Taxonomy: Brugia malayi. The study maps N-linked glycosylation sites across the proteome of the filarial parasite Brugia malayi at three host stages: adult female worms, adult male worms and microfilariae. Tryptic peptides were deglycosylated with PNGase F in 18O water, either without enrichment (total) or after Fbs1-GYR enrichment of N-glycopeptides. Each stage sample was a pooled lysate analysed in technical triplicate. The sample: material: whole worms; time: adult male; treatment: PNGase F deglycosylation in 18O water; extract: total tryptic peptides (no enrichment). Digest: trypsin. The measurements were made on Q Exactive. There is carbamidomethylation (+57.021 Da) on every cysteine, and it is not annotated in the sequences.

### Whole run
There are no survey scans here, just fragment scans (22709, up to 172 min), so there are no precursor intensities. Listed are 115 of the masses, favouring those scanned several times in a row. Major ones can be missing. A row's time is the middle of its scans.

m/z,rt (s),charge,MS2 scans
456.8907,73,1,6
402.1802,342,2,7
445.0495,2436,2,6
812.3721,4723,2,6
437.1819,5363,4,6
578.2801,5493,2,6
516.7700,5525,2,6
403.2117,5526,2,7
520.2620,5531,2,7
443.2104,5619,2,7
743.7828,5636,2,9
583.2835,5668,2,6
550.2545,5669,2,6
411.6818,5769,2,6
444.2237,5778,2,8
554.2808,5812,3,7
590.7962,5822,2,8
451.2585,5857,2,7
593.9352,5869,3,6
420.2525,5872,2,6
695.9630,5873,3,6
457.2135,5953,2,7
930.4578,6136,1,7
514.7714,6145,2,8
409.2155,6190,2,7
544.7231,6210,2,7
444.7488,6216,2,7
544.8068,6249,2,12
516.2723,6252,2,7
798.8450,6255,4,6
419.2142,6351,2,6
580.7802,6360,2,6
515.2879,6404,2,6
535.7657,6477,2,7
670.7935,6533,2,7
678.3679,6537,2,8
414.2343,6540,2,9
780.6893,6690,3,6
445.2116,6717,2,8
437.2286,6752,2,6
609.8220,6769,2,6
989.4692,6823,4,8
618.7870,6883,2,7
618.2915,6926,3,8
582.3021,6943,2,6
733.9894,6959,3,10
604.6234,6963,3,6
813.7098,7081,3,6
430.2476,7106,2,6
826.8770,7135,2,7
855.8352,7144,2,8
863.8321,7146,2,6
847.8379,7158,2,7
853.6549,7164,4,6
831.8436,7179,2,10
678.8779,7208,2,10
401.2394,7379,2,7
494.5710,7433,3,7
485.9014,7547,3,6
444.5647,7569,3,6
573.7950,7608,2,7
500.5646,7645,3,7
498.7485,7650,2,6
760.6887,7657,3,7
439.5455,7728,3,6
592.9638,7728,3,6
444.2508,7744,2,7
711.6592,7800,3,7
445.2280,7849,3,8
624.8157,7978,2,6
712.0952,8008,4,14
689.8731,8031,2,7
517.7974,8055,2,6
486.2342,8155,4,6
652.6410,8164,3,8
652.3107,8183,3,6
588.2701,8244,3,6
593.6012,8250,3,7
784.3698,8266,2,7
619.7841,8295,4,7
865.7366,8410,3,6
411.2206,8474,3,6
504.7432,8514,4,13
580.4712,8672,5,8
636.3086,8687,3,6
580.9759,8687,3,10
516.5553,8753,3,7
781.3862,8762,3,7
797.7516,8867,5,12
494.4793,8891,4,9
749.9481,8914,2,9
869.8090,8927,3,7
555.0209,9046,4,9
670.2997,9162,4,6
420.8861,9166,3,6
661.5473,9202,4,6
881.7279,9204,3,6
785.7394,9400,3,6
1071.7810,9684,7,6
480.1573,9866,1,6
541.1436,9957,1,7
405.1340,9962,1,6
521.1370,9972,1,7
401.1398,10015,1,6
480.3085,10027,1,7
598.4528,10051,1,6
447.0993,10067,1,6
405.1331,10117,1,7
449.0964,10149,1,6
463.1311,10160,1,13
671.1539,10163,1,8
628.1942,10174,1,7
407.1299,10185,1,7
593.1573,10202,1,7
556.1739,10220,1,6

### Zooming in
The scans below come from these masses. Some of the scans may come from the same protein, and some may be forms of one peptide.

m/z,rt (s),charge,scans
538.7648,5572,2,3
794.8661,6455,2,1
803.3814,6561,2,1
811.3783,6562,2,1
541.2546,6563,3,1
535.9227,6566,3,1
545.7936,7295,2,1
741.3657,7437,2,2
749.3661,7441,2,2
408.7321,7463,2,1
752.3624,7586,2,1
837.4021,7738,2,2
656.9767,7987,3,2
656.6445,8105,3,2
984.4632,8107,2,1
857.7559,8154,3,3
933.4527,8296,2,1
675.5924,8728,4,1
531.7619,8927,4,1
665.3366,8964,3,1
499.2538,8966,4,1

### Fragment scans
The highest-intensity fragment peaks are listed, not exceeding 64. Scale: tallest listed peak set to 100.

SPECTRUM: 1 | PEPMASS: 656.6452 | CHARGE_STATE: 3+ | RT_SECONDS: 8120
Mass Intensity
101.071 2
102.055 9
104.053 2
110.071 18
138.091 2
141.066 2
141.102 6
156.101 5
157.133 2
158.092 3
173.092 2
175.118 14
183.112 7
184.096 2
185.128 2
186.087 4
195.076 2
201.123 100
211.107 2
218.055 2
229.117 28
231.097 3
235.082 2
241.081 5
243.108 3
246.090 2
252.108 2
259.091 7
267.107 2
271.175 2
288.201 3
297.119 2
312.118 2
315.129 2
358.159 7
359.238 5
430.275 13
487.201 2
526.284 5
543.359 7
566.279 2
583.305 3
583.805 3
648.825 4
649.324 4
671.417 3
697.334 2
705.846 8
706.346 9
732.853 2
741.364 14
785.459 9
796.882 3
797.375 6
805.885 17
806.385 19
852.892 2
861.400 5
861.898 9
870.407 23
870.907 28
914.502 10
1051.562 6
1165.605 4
Fragment assignments: 101.071 -> Q immonium, 102.055 -> E immonium, 104.053 -> M immonium, 110.071 -> H immonium, 157.133 -> int. LA-28, 158.092 -> y1-17, 175.118 -> y1, 185.128 -> int. LA, 186.087 -> int. AN, 201.123 -> a2, 211.107 -> b2-18, 229.117 -> b2, 231.097 -> int. EE-28, 241.081 -> int. EE-18, 243.108 -> int. NQ, 246.090 -> int. NM, 252.108 -> int. NH, 259.091 -> int. EE, 267.107 -> int. HE, 271.175 -> y2-17, 288.201 -> y2, 297.119 -> int. EAN-18, 315.129 -> int. EAN, 358.159 -> b3, 359.238 -> y3, 430.275 -> y4, 487.201 -> b4, 526.284 -> y9^2, 543.359 -> y5, 583.305 -> y10^2, 583.805 -> y10^2 M+1, 648.825 -> y11^2, 649.324 -> y11^2 M+1, 671.417 -> y6, 697.334 -> y12-17^2, 705.846 -> y12^2, 706.346 -> y12^2 M+1, 732.853 -> y13-17^2, 741.364 -> y13^2, 785.459 -> y7, 796.882 -> y14-18^2, 797.375 -> y14-17^2, 805.885 -> y14^2, 806.385 -> y14^2 M+1, 861.400 -> y15-18^2, 861.898 -> y15-17^2, 870.407 -> y15^2, 870.907 -> y15^2 M+1, 914.502 -> y8, 1051.562 -> y9, 1165.605 -> y10
Call: DLEEANMNHENQLAAIR
Probability correct: 0.99

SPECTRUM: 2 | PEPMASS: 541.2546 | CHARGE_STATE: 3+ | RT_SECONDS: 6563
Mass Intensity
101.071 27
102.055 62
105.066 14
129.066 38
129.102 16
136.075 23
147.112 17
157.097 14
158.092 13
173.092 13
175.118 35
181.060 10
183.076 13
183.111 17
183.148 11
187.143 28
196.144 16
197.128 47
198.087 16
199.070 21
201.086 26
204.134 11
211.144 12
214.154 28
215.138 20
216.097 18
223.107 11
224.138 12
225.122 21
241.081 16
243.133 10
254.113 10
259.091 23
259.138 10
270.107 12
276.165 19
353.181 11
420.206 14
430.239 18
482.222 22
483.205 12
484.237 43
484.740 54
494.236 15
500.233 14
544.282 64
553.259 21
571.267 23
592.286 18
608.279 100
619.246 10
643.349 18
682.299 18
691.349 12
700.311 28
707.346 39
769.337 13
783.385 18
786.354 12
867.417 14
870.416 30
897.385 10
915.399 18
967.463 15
Fragment assignments: 101.071 -> a1, 102.055 -> E immonium, 158.092 -> y1-17, 175.118 -> y1, 214.154 -> a2, 224.138 -> b2-18, 225.122 -> b2-17, 259.138 -> y2-17, 276.165 -> y2, 353.181 -> b3-18, 430.239 -> y4-64, 482.222 -> b4-18, 483.205 -> b4-17, 494.236 -> y4, 500.233 -> b4, 544.282 -> y5-64, 553.259 -> b5-18, 571.267 -> b5, 608.279 -> y5, 643.349 -> y6-64, 682.299 -> b6-18, 700.311 -> b6, 707.346 -> y6, 769.337 -> b7-18, 897.385 -> b8-18, 915.399 -> b8
Call: QIEEAESQVNAM[+15.9949]TR
Probability correct: 0.99
Looks chimeric with: IPSSYISEGK (2+), giving 147.112 -> y1, 204.134 -> y2, 211.144 -> b2, 420.206 -> y4, 783.385 -> y7, 870.416 -> y8, 967.463 -> y9

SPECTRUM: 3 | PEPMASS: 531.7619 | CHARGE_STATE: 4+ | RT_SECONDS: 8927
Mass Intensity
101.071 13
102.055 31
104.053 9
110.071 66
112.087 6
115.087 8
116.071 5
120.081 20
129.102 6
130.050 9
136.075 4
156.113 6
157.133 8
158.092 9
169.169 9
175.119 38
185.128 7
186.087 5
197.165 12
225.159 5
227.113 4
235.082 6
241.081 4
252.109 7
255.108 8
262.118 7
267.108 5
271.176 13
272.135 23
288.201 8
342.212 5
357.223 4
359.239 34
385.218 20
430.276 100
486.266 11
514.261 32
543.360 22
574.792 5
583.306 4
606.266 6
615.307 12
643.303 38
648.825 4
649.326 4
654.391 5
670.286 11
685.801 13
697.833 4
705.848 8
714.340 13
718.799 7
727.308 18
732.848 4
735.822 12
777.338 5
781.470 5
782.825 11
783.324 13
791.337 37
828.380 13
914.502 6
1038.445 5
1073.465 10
Compared with scan 1, the neutral mass is about 156.10 Da heavier. Shared peaks include that scan's y2, y3, y4, y5, y8, y10^2, y11^2 and y12^2. Moved by the same mass: that scan's b2 to 385.218 (b3 here), b3 to 514.261 (b4 here), b4 to 643.303 (b5 here).
Fragment assignments: 101.071 -> Q immonium, 102.055 -> E immonium, 104.053 -> M immonium, 110.071 -> H immonium, 112.087 -> R-17 immonium, 157.133 -> int. LA-28, 158.092 -> y1-17, 175.119 -> y1, 185.128 -> int. LA, 186.087 -> int. AN, 252.109 -> int. NH, 255.108 -> b2-17, 267.108 -> int. HE, 271.176 -> y2-17, 272.135 -> b2, 288.201 -> y2, 342.212 -> y3-17, 357.223 -> a3, 359.239 -> y3, 385.218 -> b3, 430.276 -> y4, 486.266 -> a4, 514.261 -> b4, 543.360 -> y5, 574.792 -> y10-17^2, 583.306 -> y10^2, 615.307 -> a5, 643.303 -> b5, 648.825 -> y11^2, 649.326 -> y11^2 M+1, 654.391 -> y6-17, 670.286 -> b11^2, 705.848 -> y12^2, 714.340 -> b6, 718.799 -> b12-17^2, 727.308 -> b12^2, 732.848 -> y13-17^2, 782.825 -> b13-17^2, 783.324 -> b13-17^2 M+1, 791.337 -> b13^2, 828.380 -> b7, 914.502 -> y8, 1073.465 -> b9
Call: RDLEEANMNHENQLAAIR
Probability correct: 0.99

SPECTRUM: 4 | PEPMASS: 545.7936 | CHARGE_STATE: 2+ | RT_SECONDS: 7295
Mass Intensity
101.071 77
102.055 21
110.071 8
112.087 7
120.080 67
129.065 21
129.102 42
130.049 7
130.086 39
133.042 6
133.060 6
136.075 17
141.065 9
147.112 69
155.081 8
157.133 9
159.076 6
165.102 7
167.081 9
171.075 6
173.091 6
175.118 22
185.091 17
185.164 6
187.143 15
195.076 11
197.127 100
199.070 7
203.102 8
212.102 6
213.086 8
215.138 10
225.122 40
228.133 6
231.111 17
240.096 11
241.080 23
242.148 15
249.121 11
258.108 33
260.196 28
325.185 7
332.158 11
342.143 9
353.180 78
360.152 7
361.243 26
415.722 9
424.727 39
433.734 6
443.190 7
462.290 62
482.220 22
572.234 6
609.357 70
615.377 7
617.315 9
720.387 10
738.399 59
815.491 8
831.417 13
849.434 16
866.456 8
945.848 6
Fragment assignments: 101.071 -> Q immonium, 102.055 -> E immonium, 120.080 -> F immonium, 129.102 -> y1-18, 130.086 -> y1-17, 147.112 -> y1, 185.091 -> int. TT-18, 187.143 -> int. TL-28, 197.127 -> a2, 203.102 -> int. TT, 215.138 -> int. TL, 225.122 -> b2, 231.111 -> int. FT-18, 240.096 -> int. QE-18, 242.148 -> int. LQ, 249.121 -> int. FT, 258.108 -> int. QE, 260.196 -> y2, 325.185 -> a3, 353.180 -> b3, 361.243 -> y3, 424.727 -> y7-18^2, 433.734 -> y7^2, 462.290 -> y4, 482.220 -> b4, 609.357 -> y5, 720.387 -> y6-18, 738.399 -> y6, 849.434 -> y7-17, 866.456 -> y7
Call: [-17.0265]-QLQEFTTLK
Probability correct: 0.99

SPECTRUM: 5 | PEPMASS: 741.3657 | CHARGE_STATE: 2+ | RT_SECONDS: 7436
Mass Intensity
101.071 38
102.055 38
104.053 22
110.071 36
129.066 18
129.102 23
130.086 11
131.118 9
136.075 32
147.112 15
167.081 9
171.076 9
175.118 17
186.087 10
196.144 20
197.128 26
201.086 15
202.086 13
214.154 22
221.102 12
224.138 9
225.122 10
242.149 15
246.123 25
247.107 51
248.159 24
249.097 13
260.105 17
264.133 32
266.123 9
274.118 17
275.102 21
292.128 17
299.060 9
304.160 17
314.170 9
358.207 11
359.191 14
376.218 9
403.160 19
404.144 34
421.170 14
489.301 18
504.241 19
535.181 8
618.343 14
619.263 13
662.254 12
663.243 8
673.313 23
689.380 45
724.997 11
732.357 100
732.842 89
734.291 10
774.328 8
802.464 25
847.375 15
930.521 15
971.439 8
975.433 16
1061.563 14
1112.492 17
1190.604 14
Fragment assignments: 101.071 -> a1, 102.055 -> E immonium, 104.053 -> M immonium, 129.102 -> y1-18, 130.086 -> y1-17, 136.075 -> Y immonium, 147.112 -> y1, 201.086 -> int. AE, 214.154 -> int. QI-28, 242.149 -> int. QI, 248.159 -> y2, 260.105 -> int. MQ, 264.133 -> a2, 274.118 -> b2-18, 275.102 -> b2-17, 292.128 -> b2, 314.170 -> int. IAE, 358.207 -> y3-18, 359.191 -> y3-17, 376.218 -> y3, 403.160 -> b3-18, 404.144 -> b3-17, 421.170 -> b3, 489.301 -> y4, 535.181 -> b4-17, 618.343 -> y5, 662.254 -> b5-18, 663.243 -> b5-17, 689.380 -> y6, 732.357 -> precursor-18^2, 802.464 -> y7, 930.521 -> y8, 1061.563 -> y9, 1190.604 -> y10
Call: QYEMQIAELQTK
Probability correct: 0.99

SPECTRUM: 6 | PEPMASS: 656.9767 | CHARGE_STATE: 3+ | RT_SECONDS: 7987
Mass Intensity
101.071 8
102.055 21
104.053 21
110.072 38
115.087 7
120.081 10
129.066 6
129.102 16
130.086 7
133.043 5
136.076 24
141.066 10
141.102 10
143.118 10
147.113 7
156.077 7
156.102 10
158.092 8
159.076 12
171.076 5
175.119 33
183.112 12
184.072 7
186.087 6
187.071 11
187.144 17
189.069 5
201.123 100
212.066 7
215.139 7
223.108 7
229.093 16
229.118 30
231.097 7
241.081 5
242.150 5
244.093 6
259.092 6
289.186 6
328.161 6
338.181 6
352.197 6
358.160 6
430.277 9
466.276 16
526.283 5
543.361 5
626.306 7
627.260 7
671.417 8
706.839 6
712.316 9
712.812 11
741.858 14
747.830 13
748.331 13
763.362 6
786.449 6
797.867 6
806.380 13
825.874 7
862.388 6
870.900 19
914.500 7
Fragment assignments: 101.071 -> Q immonium, 102.055 -> E immonium, 104.053 -> M immonium, 110.072 -> H immonium, 158.092 -> y1-17, 175.119 -> y1, 186.087 -> int. AN, 201.123 -> a2, 229.118 -> b2, 231.097 -> int. EE-28, 241.081 -> int. EE-18, 242.150 -> int. QL, 244.093 -> int. EN, 259.092 -> int. EE, 358.160 -> b3, 430.277 -> y4, 526.283 -> y9^2, 543.361 -> y5, 671.417 -> y6, 741.858 -> y13^2, 797.867 -> y14-17^2, 806.380 -> y14^2, 862.388 -> y15-17^2, 870.900 -> y15^2, 914.500 -> y8
Call: DLEEANMN[+0.9840]HENQLAAIR
Probability correct: 0.45
Other contenders: DLEEAN[+0.9840]MNHENQLAAIR (0.45)
Positional isomers that this scan does not fully resolve.

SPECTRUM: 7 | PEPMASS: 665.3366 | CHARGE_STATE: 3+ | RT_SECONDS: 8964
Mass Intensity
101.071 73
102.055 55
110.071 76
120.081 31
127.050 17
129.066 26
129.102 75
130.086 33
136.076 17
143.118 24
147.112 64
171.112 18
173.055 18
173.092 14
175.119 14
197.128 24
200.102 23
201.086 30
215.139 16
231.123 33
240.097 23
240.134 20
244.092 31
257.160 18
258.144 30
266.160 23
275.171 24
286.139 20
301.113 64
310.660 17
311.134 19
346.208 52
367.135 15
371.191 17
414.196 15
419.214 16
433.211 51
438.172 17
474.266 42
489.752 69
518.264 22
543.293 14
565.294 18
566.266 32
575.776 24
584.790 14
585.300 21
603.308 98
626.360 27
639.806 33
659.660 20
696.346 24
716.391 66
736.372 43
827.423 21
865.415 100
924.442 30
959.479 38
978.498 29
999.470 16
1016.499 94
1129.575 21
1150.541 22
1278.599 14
Fragment assignments: 101.071 -> Q immonium, 102.055 -> E immonium, 110.071 -> H immonium, 129.102 -> y1-18, 130.086 -> y1-17, 143.118 -> int. AV-28, 147.112 -> y1, 171.112 -> int. AV, 173.055 -> int. GD, 173.092 -> int. AE-28, 200.102 -> int. QA, 201.086 -> int. AE, 244.092 -> int. DQ, 257.160 -> y2-18, 258.144 -> y2-17, 266.160 -> b2, 275.171 -> y2, 286.139 -> int. DAV, 301.113 -> int. NDA, 346.208 -> y3, 367.135 -> int. HND, 371.191 -> int. QIE, 414.196 -> int. LGDQ, 433.211 -> b8^2, 438.172 -> int. HNDA, 474.266 -> y4, 489.752 -> b9^2, 518.264 -> b10^2, 565.294 -> y10^2, 566.266 -> b5, 575.776 -> b11^2, 585.300 -> y5-18, 603.308 -> y5, 639.806 -> b12^2, 659.660 -> precursor-17^3, 696.346 -> b13^2, 716.391 -> y6, 736.372 -> b7, 827.423 -> y7-17, 865.415 -> b8, 924.442 -> b17^2, 959.479 -> y8, 978.498 -> b9, 999.470 -> y9-17, 1016.499 -> y9, 1129.575 -> y10, 1150.541 -> b11, 1278.599 -> b12
Call: KHNDAVAELGDQIEQAQK
Probability correct: 0.99

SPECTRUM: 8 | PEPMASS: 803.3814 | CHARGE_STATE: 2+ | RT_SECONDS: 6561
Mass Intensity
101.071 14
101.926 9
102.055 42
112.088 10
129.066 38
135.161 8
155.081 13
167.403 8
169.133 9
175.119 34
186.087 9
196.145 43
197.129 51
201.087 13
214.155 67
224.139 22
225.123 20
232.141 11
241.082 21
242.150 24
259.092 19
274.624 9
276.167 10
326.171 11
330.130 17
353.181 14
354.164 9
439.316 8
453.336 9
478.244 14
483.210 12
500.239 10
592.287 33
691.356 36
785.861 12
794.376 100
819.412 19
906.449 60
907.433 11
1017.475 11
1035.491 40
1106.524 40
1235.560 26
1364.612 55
Relative to scan 2, this peptide measures about 15.99 Da lighter. Recurring here: that scan's b4, y1 and y2. Shifted by that mass: scan 2's y4 to 478.244, y5 to 592.287, y6 to 691.356.
Fragment assignments: 101.071 -> a1, 102.055 -> E immonium, 112.088 -> R-17 immonium, 175.119 -> y1, 186.087 -> int. NA, 201.087 -> int. EA, 214.155 -> a2, 224.139 -> b2-18, 225.123 -> b2-17, 241.082 -> int. EE-18, 242.150 -> b2, 259.092 -> int. EE, 276.167 -> y2, 330.130 -> int. EEA, 353.181 -> b3-18, 354.164 -> b3-17, 478.244 -> y4, 483.210 -> b4-17, 500.239 -> b4, 592.287 -> y5, 691.356 -> y6, 794.376 -> precursor-18^2, 819.412 -> y7, 906.449 -> y8, 1017.475 -> y9-18, 1035.491 -> y9, 1106.524 -> y10, 1235.560 -> y11, 1364.612 -> y12
Call: QIEEAESQVNAMTR
Probability correct: 0.99

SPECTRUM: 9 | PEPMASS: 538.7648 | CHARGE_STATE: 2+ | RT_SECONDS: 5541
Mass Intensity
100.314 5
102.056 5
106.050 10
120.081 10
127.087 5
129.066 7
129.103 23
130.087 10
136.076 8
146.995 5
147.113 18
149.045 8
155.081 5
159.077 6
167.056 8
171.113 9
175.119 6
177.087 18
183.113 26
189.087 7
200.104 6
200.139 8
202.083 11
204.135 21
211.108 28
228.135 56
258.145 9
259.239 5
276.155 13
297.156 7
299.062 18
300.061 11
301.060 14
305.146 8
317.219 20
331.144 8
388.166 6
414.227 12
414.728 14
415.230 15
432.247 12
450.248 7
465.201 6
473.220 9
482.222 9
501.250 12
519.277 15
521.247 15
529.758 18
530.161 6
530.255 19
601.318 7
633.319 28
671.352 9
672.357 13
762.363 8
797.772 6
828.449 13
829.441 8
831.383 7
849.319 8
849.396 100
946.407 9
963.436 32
Fragment assignments: 102.056 -> E immonium, 129.103 -> y1-18, 130.087 -> y1-17, 147.113 -> y1, 200.139 -> a2, 202.083 -> int. NS, 204.135 -> y2, 211.108 -> b2-17, 228.135 -> b2, 297.156 -> b3-18, 317.219 -> y3, 432.247 -> y4, 473.220 -> y9-18^2, 482.222 -> y9^2, 519.277 -> y5, 529.758 -> precursor-18^2, 530.255 -> precursor-17^2, 633.319 -> y6, 762.363 -> y7, 831.383 -> y8-18, 849.396 -> y8, 946.407 -> y9-17, 963.436 -> y9
Call: LNSENSDLGK
Probability correct: 0.99
Looks chimeric with: VACGIVAVGAAS (2+), giving 106.050 -> y1, 171.113 -> b2, 177.087 -> y2, 305.146 -> y4, 331.144 -> b3, 388.166 -> b4, 501.250 -> b5, 671.352 -> b7

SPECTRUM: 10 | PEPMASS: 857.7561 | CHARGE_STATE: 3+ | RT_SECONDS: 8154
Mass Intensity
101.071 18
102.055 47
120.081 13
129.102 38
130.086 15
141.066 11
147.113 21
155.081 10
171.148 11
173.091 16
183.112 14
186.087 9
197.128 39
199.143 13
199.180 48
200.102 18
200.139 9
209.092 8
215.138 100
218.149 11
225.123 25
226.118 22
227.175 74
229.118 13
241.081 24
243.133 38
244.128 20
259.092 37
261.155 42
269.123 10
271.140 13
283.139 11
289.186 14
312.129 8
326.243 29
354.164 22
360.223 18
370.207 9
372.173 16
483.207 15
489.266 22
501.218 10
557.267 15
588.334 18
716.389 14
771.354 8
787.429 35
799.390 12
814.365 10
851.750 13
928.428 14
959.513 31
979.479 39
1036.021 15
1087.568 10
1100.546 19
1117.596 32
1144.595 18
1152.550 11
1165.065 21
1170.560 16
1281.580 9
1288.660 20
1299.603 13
Fragment assignments: 101.071 -> Q immonium, 102.055 -> a1, 129.102 -> y1-18, 130.086 -> y1-17, 147.113 -> y1, 155.081 -> int. AT-18, 173.091 -> int. AT, 186.087 -> int. QG, 200.102 -> int. AQ, 215.138 -> a2, 225.123 -> b2-18, 229.118 -> int. LD, 241.081 -> int. EE-18, 243.133 -> b2, 244.128 -> y2-17, 259.092 -> int. EE, 261.155 -> y2, 271.140 -> int. AAQ, 354.164 -> b3-18, 360.223 -> y3, 370.207 -> int. AAQV, 372.173 -> b3, 483.207 -> b4-18, 489.266 -> y4, 501.218 -> b4, 588.334 -> y5, 716.389 -> y6, 771.354 -> b14^2, 787.429 -> y7, 851.750 -> precursor-18^3, 928.428 -> b18^2, 959.513 -> y9, 979.479 -> y19^2, 1036.021 -> y20^2, 1087.568 -> y11, 1100.546 -> y21^2, 1144.595 -> y12, 1152.550 -> b10-18, 1165.065 -> y22^2, 1170.560 -> b10, 1299.603 -> b11
Call: ELEELGDRLDEQGGATAAQVEVNK
Probability correct: 0.99
Looks chimeric with: IIVVGNPANTNAFIAAK (2+), giving 218.149 -> y2, 227.175 -> b2, 289.186 -> y3, 326.243 -> b3, 1117.596 -> y11, 1288.660 -> y13

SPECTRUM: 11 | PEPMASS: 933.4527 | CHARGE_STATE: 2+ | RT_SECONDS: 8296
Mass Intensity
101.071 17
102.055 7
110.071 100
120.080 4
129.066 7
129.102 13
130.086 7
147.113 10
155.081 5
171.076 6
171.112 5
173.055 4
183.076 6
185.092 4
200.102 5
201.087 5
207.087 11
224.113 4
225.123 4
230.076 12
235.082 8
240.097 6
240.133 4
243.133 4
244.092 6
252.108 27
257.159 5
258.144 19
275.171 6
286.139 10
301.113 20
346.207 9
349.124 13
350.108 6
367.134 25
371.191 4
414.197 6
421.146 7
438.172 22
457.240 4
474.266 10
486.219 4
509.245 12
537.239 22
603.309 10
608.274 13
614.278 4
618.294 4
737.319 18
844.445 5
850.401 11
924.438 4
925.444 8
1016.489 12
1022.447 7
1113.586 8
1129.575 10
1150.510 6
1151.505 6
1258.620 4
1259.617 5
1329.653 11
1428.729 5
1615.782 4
Compared with scan 7, the neutral mass is about 128.10 Da lighter. The peaks in common include that scan's y1, y2, y3, y4, y5, y9 and y10. Shifted by that mass: that scan's b5 to 438.172 (b4 here), b7 to 608.274 (b6 here), b8 to 737.319 (b7 here), b9 to 850.401 (b8 here), b11 to 1022.447 (b10 here).
Fragment assignments: 101.071 -> Q immonium, 102.055 -> E immonium, 110.071 -> H immonium, 129.102 -> y1-18, 130.086 -> y1-17, 147.113 -> y1, 171.112 -> int. AV, 173.055 -> int. GD, 183.076 -> int. AE-18, 200.102 -> int. QA, 201.087 -> int. AE, 224.113 -> a2, 225.123 -> int. EL-18, 230.076 -> int. ND, 235.082 -> b2-17, 243.133 -> int. EL, 244.092 -> int. DQ, 252.108 -> b2, 257.159 -> y2-18, 258.144 -> y2-17, 275.171 -> y2, 286.139 -> int. DAV, 301.113 -> int. NDA, 346.207 -> y3, 349.124 -> b3-18, 350.108 -> b3-17, 367.134 -> b3, 371.191 -> int. QIE, 414.197 -> int. LGDQ, 421.146 -> b4-17, 438.172 -> b4, 457.240 -> y4-17, 474.266 -> y4, 486.219 -> int. DQIE, 509.245 -> a5, 537.239 -> b5, 603.309 -> y5, 608.274 -> b6, 737.319 -> b7, 844.445 -> y7, 850.401 -> b8, 924.438 -> precursor-18^2, 1016.489 -> y9, 1022.447 -> b10, 1129.575 -> y10, 1150.510 -> b11, 1151.505 -> b11 M+1, 1258.620 -> y11, 1259.617 -> y11 M+1, 1329.653 -> y12, 1428.729 -> y13
Call: HNDAVAELGDQIEQAQK
Probability correct: 0.99

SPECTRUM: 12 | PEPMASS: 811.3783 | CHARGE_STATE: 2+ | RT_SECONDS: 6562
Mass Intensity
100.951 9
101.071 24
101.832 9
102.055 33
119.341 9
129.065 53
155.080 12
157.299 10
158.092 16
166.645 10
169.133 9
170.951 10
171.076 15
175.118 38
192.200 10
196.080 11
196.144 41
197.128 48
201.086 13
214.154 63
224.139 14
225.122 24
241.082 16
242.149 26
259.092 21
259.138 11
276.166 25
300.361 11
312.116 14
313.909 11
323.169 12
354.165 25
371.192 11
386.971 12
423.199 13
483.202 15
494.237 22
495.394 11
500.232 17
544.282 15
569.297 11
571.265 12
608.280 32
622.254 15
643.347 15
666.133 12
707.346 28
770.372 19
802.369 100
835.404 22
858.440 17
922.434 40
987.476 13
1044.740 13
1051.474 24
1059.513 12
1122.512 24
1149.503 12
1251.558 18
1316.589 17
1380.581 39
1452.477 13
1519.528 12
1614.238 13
The same neutral mass as scan 2, in a different charge state and at about the same time. Recurring here: that scan's b4, b5, y1, y2, y4, y5 and y6.
Fragment assignments: 101.071 -> a1, 102.055 -> E immonium, 158.092 -> y1-17, 175.118 -> y1, 201.086 -> int. EA, 214.154 -> a2, 224.139 -> b2-18, 225.122 -> b2-17, 241.082 -> int. EE-18, 242.149 -> b2, 259.092 -> int. EE, 259.138 -> y2-17, 276.166 -> y2, 354.165 -> b3-17, 371.192 -> b3, 423.199 -> y3, 483.202 -> b4-17, 494.237 -> y4, 500.232 -> b4, 544.282 -> y5-64, 571.265 -> b5, 608.280 -> y5, 643.347 -> y6-64, 707.346 -> y6, 802.369 -> precursor-18^2, 835.404 -> y7, 858.440 -> y8-64, 922.434 -> y8, 987.476 -> y9-64, 1051.474 -> y9, 1122.512 -> y10, 1251.558 -> y11, 1380.581 -> y12
Call: QIEEAESQVNAM[+15.9949]TR
Probability correct: 0.99

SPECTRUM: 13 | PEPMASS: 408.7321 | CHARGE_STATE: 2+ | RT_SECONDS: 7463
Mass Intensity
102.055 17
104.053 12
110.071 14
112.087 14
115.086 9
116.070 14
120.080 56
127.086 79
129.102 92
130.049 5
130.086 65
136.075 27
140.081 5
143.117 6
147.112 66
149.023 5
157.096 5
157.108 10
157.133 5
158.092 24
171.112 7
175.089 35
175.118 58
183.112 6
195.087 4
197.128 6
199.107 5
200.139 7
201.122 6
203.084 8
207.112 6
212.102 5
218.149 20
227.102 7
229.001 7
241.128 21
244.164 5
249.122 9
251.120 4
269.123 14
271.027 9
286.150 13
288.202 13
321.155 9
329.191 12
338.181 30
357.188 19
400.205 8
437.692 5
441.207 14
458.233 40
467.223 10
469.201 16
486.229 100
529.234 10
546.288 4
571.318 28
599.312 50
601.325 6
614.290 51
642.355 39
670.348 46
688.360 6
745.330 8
Fragment assignments: 102.055 -> E immonium, 112.087 -> R-17 immonium, 129.102 -> y1-18, 130.086 -> y1-17, 147.112 -> y1, 200.139 -> y2-18, 201.122 -> y2-17, 218.149 -> y2, 269.123 -> b2-17, 286.150 -> b2, 329.191 -> a3, 357.188 -> b3, 458.233 -> a4, 469.201 -> b4-17, 486.229 -> b4, 571.318 -> a5, 599.312 -> b5, 642.355 -> a6, 670.348 -> b6
Call: REAELAK
Probability correct: 0.99

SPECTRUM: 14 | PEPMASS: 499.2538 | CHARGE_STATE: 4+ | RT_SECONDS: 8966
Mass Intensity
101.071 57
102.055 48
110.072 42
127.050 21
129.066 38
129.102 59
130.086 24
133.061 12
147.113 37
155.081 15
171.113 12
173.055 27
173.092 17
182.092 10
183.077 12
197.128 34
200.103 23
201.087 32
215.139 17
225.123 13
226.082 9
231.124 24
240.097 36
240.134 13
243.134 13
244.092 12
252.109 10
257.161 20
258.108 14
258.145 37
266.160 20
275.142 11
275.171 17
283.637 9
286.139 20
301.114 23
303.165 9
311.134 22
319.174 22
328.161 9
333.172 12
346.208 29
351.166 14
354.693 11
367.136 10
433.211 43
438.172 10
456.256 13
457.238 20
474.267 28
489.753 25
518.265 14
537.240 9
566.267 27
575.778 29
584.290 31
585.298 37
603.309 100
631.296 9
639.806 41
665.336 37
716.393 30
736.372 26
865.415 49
Same neutral mass as scan 7, in a different charge state and at about the same time. Recurring here: that scan's b11^2, b12^2, y1, y2, y3, y4, y5 and y6.
Fragment assignments: 101.071 -> Q immonium, 102.055 -> E immonium, 110.072 -> H immonium, 129.102 -> y1-18, 130.086 -> y1-17, 147.113 -> y1, 171.113 -> int. AV, 173.055 -> int. GD, 173.092 -> int. AE-28, 182.092 -> b3-17^2, 183.077 -> int. AE-18, 200.103 -> int. QA, 201.087 -> int. AE, 215.139 -> int. EL-28, 225.123 -> int. EL-18, 240.097 -> int. EQ-18, 243.134 -> int. EL, 244.092 -> int. DQ, 252.109 -> int. HN, 257.161 -> y2-18, 258.108 -> int. EQ, 258.145 -> y2-17, 266.160 -> b2, 275.171 -> y2, 283.637 -> b5^2, 286.139 -> int. DAV, 301.114 -> int. NDA, 328.161 -> int. QAQ, 333.172 -> b6^2, 346.208 -> y3, 367.136 -> int. HND, 433.211 -> b8^2, 438.172 -> int. HNDA, 456.256 -> y4-18, 457.238 -> y4-17, 474.267 -> y4, 489.753 -> b9^2, 518.265 -> b10^2, 566.267 -> b5, 575.778 -> b11^2, 585.298 -> y5-18, 603.309 -> y5, 631.296 -> b12-17^2, 639.806 -> b12^2, 665.336 -> b6, 716.393 -> y6, 736.372 -> b7, 865.415 -> b8
Call: KHNDAVAELGDQIEQAQK
Probability correct: 0.99

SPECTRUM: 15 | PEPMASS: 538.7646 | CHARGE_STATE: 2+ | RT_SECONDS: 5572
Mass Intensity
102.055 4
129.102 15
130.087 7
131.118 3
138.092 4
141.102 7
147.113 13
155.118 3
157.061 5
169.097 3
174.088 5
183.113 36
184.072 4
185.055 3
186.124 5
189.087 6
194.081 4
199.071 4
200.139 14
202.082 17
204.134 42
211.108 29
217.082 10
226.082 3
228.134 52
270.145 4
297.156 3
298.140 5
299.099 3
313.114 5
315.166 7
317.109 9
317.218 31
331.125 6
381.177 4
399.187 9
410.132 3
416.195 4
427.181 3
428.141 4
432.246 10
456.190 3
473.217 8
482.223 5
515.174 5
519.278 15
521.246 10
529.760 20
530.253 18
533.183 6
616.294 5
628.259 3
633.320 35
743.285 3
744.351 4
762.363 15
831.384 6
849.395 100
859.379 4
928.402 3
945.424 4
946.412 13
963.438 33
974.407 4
Same precursor as scan 9. Shared peaks include that scan's y3, y4, y5, y6, y7, y8, y9 and y9^2.
Fragment assignments: 102.055 -> E immonium, 129.102 -> y1-18, 130.087 -> y1-17, 147.113 -> y1, 174.088 -> int. NS-28, 184.072 -> int. NS-18, 186.124 -> y2-18, 189.087 -> int. SE-28, 199.071 -> int. SE-18, 200.139 -> a2, 202.082 -> int. NS, 204.134 -> y2, 211.108 -> b2-17, 217.082 -> int. SE, 228.134 -> b2, 297.156 -> b3-18, 298.140 -> b3-17, 299.099 -> int. NSD-18, 313.114 -> int. NSE-18, 315.166 -> b3, 317.109 -> int. NSD, 317.218 -> y3, 331.125 -> int. NSE, 416.195 -> y8-18^2, 427.181 -> b4-17, 432.246 -> y4, 473.217 -> y9-18^2, 482.223 -> y9^2, 519.278 -> y5, 529.760 -> precursor-18^2, 530.253 -> precursor-17^2, 616.294 -> y6-17, 628.259 -> b6-17, 633.320 -> y6, 743.285 -> b7-17, 744.351 -> y7-18, 762.363 -> y7, 831.384 -> y8-18, 849.395 -> y8, 945.424 -> y9-18, 946.412 -> y9-17, 963.438 -> y9
Call: LNSENSDLGK
Probability correct: 0.99

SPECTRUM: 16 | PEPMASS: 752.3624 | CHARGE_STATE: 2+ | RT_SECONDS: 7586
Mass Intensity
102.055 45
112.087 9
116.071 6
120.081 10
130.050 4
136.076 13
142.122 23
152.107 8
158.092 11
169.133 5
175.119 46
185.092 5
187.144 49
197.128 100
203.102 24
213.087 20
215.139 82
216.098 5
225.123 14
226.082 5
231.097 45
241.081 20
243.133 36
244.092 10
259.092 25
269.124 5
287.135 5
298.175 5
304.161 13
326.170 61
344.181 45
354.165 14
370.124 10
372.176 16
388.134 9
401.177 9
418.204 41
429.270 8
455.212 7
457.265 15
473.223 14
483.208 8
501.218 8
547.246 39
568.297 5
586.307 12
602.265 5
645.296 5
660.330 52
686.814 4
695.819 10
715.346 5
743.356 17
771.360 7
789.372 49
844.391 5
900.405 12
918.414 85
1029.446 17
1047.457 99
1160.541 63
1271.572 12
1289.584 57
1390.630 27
Fragment assignments: 102.055 -> E immonium, 112.087 -> R-17 immonium, 158.092 -> y1-17, 175.119 -> y1, 187.144 -> a2, 197.128 -> b2-18, 203.102 -> int. TE-28, 213.087 -> int. TE-18, 215.139 -> b2, 216.098 -> int. EN-28, 225.123 -> int. EL-18, 226.082 -> int. EN-18, 231.097 -> int. TE, 241.081 -> int. EE-18, 243.133 -> int. EL, 244.092 -> int. EN, 259.092 -> int. EE, 287.135 -> y2-17, 304.161 -> y2, 326.170 -> b3-18, 344.181 -> b3, 354.165 -> int. ELE-18, 370.124 -> int. EEE-18, 372.176 -> int. ELE, 388.134 -> int. EEE, 401.177 -> y3-17, 418.204 -> y3, 429.270 -> a4, 457.265 -> b4, 473.223 -> int. TELE, 501.218 -> int. ELEE, 547.246 -> y4, 568.297 -> b5-18, 586.307 -> b5, 645.296 -> y10^2, 660.330 -> y5, 686.814 -> y11-18^2, 695.819 -> y11^2, 715.346 -> b6, 743.356 -> precursor-18^2, 771.360 -> y6-18, 789.372 -> y6, 844.391 -> b7, 900.405 -> y7-18, 918.414 -> y7, 1029.446 -> y8-18, 1047.457 -> y8, 1160.541 -> y9, 1271.572 -> y10-18, 1289.584 -> y10, 1390.630 -> y11
Call: ITELEEELENER
Probability correct: 0.99

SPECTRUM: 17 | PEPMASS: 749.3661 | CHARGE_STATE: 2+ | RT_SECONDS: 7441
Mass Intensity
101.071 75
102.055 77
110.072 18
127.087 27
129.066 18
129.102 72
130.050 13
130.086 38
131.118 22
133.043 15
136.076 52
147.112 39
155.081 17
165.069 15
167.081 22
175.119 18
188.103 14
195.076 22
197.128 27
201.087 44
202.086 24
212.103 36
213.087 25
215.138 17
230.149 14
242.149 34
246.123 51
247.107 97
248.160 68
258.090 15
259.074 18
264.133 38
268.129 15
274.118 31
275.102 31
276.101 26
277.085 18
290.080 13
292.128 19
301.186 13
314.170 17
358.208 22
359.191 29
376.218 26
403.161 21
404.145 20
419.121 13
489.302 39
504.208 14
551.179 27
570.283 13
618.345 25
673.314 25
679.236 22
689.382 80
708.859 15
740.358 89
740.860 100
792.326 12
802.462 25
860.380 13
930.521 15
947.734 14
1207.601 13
Against scan 5, this peptide measures about 16.00 Da heavier. Recurring here: that scan's y1, y2, y3, y4, y5, y6, y7 and y8.
Fragment assignments: 101.071 -> a1, 102.055 -> E immonium, 129.102 -> y1-18, 130.086 -> y1-17, 136.076 -> Y immonium, 147.112 -> y1, 201.087 -> int. AE, 230.149 -> y2-18, 242.149 -> int. QI, 248.160 -> y2, 259.074 -> int. EM[+15.9949]-18, 264.133 -> a2, 274.118 -> b2-18, 275.102 -> b2-17, 276.101 -> int. M[+15.9949]Q, 277.085 -> int. EM[+15.9949], 292.128 -> b2, 314.170 -> int. IAE, 358.208 -> y3-18, 359.191 -> y3-17, 376.218 -> y3, 403.161 -> b3-18, 404.145 -> b3-17, 489.302 -> y4, 504.208 -> b4-64, 551.179 -> b4-17, 618.345 -> y5, 679.236 -> b5-17, 689.382 -> y6, 740.358 -> precursor-18^2, 740.860 -> precursor-18^2 M+1, 792.326 -> b6-17, 802.462 -> y7, 930.521 -> y8
Call: QYEM[+15.9949]QIAELQTK
Probability correct: 0.99

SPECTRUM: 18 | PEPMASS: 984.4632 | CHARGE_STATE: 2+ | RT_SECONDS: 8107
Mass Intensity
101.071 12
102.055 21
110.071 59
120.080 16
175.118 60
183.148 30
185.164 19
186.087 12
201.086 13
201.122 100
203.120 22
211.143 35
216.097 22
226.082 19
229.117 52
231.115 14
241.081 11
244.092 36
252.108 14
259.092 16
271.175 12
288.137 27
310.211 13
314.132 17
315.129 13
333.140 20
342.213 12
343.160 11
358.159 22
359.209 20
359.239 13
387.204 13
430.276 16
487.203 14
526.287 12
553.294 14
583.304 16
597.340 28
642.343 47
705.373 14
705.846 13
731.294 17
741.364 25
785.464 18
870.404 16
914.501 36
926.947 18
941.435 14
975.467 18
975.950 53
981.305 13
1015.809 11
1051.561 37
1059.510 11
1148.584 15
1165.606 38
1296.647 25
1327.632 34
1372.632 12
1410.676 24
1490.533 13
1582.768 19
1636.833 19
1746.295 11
Same neutral mass as scan 1, at another charge and at about the same time. Recurring here: that scan's y8, y9, y9^2, y10, y10^2, y12^2, y13^2 and y15^2.
Fragment assignments: 101.071 -> Q immonium, 102.055 -> E immonium, 110.071 -> H immonium, 175.118 -> y1, 186.087 -> int. AN, 201.086 -> int. EA, 201.122 -> a2, 216.097 -> int. EN-28, 226.082 -> int. EN-18, 229.117 -> b2, 241.081 -> int. EE-18, 244.092 -> int. EN, 252.108 -> int. NH, 259.092 -> int. EE, 271.175 -> y2-17, 315.129 -> int. EAN, 342.213 -> y3-17, 358.159 -> b3, 359.239 -> y3, 430.276 -> y4, 487.203 -> b4, 526.287 -> y9^2, 583.304 -> y10^2, 705.846 -> y12^2, 741.364 -> y13^2, 785.464 -> y7, 870.404 -> y15^2, 914.501 -> y8, 926.947 -> y16^2, 975.467 -> precursor-18^2, 975.950 -> precursor-17^2, 1051.561 -> y9, 1148.584 -> y10-17, 1165.606 -> y10, 1296.647 -> y11, 1410.676 -> y12
Call: DLEEANMNHENQLAAIR
Probability correct: 0.99
Looks chimeric with: VMGVPLPSEMTGQPLVNEA (2+), giving 231.115 -> b2, 288.137 -> b3, 333.140 -> y3, 387.204 -> b4, 597.340 -> b6, 642.343 -> y6, 1059.510 -> y10, 1327.632 -> b13, 1372.632 -> y13, 1582.768 -> y15, 1636.833 -> b16

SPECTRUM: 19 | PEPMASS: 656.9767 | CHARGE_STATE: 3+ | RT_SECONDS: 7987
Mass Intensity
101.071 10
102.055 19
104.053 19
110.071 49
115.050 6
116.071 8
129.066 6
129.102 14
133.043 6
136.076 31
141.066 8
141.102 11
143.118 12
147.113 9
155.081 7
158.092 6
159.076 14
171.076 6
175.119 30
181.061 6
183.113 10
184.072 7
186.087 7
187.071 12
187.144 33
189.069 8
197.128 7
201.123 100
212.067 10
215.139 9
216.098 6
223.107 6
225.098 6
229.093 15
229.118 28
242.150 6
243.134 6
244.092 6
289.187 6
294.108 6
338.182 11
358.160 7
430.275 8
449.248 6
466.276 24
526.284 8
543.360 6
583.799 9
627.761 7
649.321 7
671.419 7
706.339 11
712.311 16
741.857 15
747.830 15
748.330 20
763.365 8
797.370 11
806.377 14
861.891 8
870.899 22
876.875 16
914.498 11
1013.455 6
Relative to scan 1, this peptide measures about 0.99 Da heavier. Recurring here: that scan's b2, b3, y1, y4, y5, y6, y8 and y9^2. Moved by the same mass, divided by the ion's charge: scan 1's y10^2 to 583.799, y11^2 to 649.321, y12^2 to 706.339, y13^2 to 741.857, y14^2 to 806.377.
Fragment assignments: 101.071 -> Q immonium, 102.055 -> E immonium, 104.053 -> M immonium, 110.071 -> H immonium, 158.092 -> y1-17, 175.119 -> y1, 186.087 -> int. AN, 201.123 -> a2, 215.139 -> int. LE-28, 216.098 -> int. EN-28, 229.118 -> b2, 242.150 -> int. QL, 243.134 -> int. LE, 244.092 -> int. EN, 358.160 -> b3, 430.275 -> y4, 526.284 -> y9^2, 543.360 -> y5, 583.799 -> y10^2, 649.321 -> y11^2, 671.419 -> y6, 706.339 -> y12^2, 741.857 -> y13^2, 797.370 -> y14-18^2, 806.377 -> y14^2, 861.891 -> y15-18^2, 870.899 -> y15^2, 914.498 -> y8
Call: DLEEANMN[+0.9840]HENQLAAIR
Probability correct: 0.95

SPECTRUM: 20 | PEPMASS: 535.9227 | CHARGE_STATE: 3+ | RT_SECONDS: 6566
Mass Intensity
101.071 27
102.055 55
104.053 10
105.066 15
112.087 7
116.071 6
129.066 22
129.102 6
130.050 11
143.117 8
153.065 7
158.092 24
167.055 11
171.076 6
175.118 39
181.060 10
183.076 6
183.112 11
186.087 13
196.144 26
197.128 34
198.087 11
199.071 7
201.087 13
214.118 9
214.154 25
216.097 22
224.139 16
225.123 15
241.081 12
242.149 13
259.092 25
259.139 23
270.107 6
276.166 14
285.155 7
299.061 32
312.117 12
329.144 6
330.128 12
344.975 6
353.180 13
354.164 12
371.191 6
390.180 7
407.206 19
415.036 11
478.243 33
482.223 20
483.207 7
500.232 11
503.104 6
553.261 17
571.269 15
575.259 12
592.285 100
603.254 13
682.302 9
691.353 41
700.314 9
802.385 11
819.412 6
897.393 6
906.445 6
The same neutral mass as scan 8, in a different charge state and at about the same time. Recurring here: that scan's b4, y1, y2, y4, y5, y6, y7 and y8.
Fragment assignments: 101.071 -> a1, 102.055 -> E immonium, 104.053 -> M immonium, 112.087 -> R-17 immonium, 158.092 -> y1-17, 175.118 -> y1, 183.076 -> int. EA-18, 186.087 -> int. NA, 198.087 -> int. SQ-18, 201.087 -> int. EA, 214.118 -> int. VN, 214.154 -> a2, 216.097 -> int. SQ, 224.139 -> b2-18, 225.123 -> b2-17, 241.081 -> int. EE-18, 242.149 -> b2, 259.092 -> int. EE, 259.139 -> y2-17, 276.166 -> y2, 285.155 -> int. VNA, 312.117 -> int. EEA-18, 330.128 -> int. EEA, 353.180 -> b3-18, 354.164 -> b3-17, 371.191 -> b3, 390.180 -> y3-17, 407.206 -> y3, 478.243 -> y4, 482.223 -> b4-18, 483.207 -> b4-17, 500.232 -> b4, 553.261 -> b5-18, 571.269 -> b5, 575.259 -> y5-17, 592.285 -> y5, 682.302 -> b6-18, 691.353 -> y6, 700.314 -> b6, 802.385 -> y7-17, 819.412 -> y7, 897.393 -> b8-18, 906.445 -> y8
Call: QIEEAESQVNAMTR
Probability correct: 0.99

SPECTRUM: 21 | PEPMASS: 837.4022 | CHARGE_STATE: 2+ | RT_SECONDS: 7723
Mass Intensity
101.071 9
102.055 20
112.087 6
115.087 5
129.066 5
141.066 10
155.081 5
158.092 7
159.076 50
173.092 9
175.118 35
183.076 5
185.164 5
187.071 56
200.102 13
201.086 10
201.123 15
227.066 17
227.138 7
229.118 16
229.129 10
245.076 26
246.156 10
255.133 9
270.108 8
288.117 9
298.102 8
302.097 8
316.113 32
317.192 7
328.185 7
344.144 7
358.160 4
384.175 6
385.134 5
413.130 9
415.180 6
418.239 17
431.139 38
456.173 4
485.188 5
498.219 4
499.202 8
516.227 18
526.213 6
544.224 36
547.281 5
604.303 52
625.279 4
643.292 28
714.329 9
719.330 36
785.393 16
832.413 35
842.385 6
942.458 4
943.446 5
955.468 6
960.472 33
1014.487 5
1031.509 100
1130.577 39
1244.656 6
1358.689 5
Fragment assignments: 101.071 -> Q immonium, 102.055 -> E immonium, 112.087 -> R-17 immonium, 155.081 -> int. TA-18, 158.092 -> y1-17, 159.076 -> a2, 173.092 -> int. TA, 175.118 -> y1, 183.076 -> int. AE-18, 187.071 -> b2, 200.102 -> int. AQ, 201.086 -> int. AE, 201.123 -> int. DL-28, 227.066 -> int. ED-18, 229.118 -> int. DL, 229.129 -> y2-17, 245.076 -> int. ED, 246.156 -> y2, 288.117 -> a3, 298.102 -> b3-18, 302.097 -> int. DGE, 316.113 -> b3, 317.192 -> y3, 328.185 -> int. DLV, 358.160 -> int. EDL, 413.130 -> b4-18, 415.180 -> int. IDGE, 418.239 -> y4, 431.139 -> b4, 516.227 -> a5, 526.213 -> b5-18, 544.224 -> b5, 547.281 -> y5, 604.303 -> y6, 625.279 -> b6-18, 643.292 -> b6, 714.329 -> b7, 719.330 -> y7, 832.413 -> y8, 842.385 -> b8, 942.458 -> y9-18, 943.446 -> y9-17, 955.468 -> b9, 960.472 -> y9, 1014.487 -> y10-17, 1031.509 -> y10, 1130.577 -> y11, 1358.689 -> y13
Call: DAEDLVAQIDGETAAR
Probability correct: 0.99

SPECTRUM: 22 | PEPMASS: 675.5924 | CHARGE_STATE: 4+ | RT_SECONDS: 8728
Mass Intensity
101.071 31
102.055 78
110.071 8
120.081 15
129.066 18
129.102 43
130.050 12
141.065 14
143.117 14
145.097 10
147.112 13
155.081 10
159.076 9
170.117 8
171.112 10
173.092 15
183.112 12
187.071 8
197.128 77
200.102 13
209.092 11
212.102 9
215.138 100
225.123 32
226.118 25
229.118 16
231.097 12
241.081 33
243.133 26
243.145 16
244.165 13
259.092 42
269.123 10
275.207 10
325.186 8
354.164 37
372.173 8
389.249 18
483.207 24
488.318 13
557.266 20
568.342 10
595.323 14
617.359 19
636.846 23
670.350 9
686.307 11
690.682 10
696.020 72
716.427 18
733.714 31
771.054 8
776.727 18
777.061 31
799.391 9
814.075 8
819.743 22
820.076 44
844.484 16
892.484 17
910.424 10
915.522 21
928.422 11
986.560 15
Compared with scan 10, this peptide measures about 128.09 Da heavier. Recurring here: that scan's b2, b3 and y1. Moved by the same mass: that scan's y2 to 389.249 (y3 here), y3 to 488.318 (y4 here), y4 to 617.359 (y5 here), y5 to 716.427 (y6 here), y6 to 844.484 (y7 here).
Fragment assignments: 101.071 -> Q immonium, 102.055 -> a1, 129.066 -> int. GA, 129.102 -> y1-18, 143.117 -> int. LG-28, 145.097 -> int. AT-28, 147.112 -> y1, 155.081 -> int. AT-18, 171.112 -> int. LG, 173.092 -> int. AT, 200.102 -> int. AQ, 215.138 -> a2, 225.123 -> b2-18, 229.118 -> int. LD, 231.097 -> int. EE-28, 241.081 -> int. EE-18, 243.133 -> b2, 243.145 -> int. NK, 259.092 -> int. EE, 275.207 -> y2, 354.164 -> b3-18, 372.173 -> b3, 389.249 -> y3, 483.207 -> b4-18, 488.318 -> y4, 617.359 -> y5, 636.846 -> y13^2, 696.020 -> y20^3, 716.427 -> y6, 733.714 -> y21^3, 776.727 -> y22^3, 777.061 -> y22^3 M+1, 819.743 -> y23^3, 820.076 -> y23^3 M+1, 844.484 -> y7, 915.522 -> y8, 986.560 -> y9
Call: ELEELGDRLDEQGGATAAQVEVNKK
Probability correct: 0.99

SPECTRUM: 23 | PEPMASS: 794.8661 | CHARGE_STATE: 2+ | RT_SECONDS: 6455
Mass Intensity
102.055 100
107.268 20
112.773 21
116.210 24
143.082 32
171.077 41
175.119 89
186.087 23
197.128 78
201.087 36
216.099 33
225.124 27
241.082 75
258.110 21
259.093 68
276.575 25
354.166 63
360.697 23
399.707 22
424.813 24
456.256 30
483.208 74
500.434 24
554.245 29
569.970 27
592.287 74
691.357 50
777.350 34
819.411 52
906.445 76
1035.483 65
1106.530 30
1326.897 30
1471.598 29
Relative to scan 20, this peptide measures about 17.03 Da lighter. Recurring here: that scan's y1, y5, y6, y7 and y8. Moved by the same mass: scan 20's b2 to 225.124, b3 to 354.166, b4 to 483.208, b5 to 554.245.
Fragment assignments: 102.055 -> E immonium, 175.119 -> y1, 186.087 -> int. NA, 197.128 -> a2, 201.087 -> int. EA, 216.099 -> int. SQ, 225.124 -> b2, 241.082 -> int. EE-18, 259.093 -> int. EE, 354.166 -> b3, 483.208 -> b4, 554.245 -> b5, 592.287 -> y5, 691.357 -> y6, 819.411 -> y7, 906.445 -> y8, 1035.483 -> y9, 1106.530 -> y10
Call: [-17.0265]-QIEEAESQVNAMTR
Probability correct: 0.99

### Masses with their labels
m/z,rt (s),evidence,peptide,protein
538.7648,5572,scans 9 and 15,LNSENSDLGK,bma-unc-54.2
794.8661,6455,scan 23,[-17.0265]-QIEEAESQVNAMTR,bma-unc-54.2
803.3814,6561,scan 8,QIEEAESQVNAMTR,bma-unc-54.2
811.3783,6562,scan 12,QIEEAESQVNAM[+15.9949]TR,bma-unc-54.2
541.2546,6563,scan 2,QIEEAESQVNAM[+15.9949]TR,bma-unc-54.2
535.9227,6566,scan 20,QIEEAESQVNAMTR,bma-unc-54.2
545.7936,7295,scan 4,[-17.0265]-QLQEFTTLK,bma-unc-54.2
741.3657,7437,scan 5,QYEMQIAELQTK,bma-unc-54.2
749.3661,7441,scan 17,QYEM[+15.9949]QIAELQTK,bma-unc-54.2
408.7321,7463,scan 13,REAELAK,bma-unc-54.2
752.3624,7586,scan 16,ITELEEELENER,bma-unc-54.2
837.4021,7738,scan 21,DAEDLVAQIDGETAAR,bma-unc-54.2
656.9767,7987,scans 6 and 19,DLEEANMN[+0.9840]HENQLAAIR,bma-unc-54.2
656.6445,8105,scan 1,DLEEANMNHENQLAAIR,bma-unc-54.2
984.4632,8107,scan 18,DLEEANMNHENQLAAIR,bma-unc-54.2
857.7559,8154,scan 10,ELEELGDRLDEQGGATAAQVEVNK,bma-unc-54.2
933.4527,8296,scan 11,HNDAVAELGDQIEQAQK,bma-unc-54.2
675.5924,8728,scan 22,ELEELGDRLDEQGGATAAQVEVNKK,bma-unc-54.2
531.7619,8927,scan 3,RDLEEANMNHENQLAAIR,bma-unc-54.2
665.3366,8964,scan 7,KHNDAVAELGDQIEQAQK,bma-unc-54.2
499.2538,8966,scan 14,KHNDAVAELGDQIEQAQK,bma-unc-54.2

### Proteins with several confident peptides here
- Scans 1, 2, 3, 4, 5, 6, 7, 8, 9, 10, 11, 12, 13, 14, 15, 16, 17, 18, 19, 20, 21, 22 and 23: 13 peptides of BMA-UNC-54 (bma-unc-54.2, A0A0K0JD94). These scans cover residues 1122-1133, 1149-1180, 1183-1200, 1202-1219, 1234-1249, 1258-1269, 1276-1284 and 1287-1310 of its 1957 residues.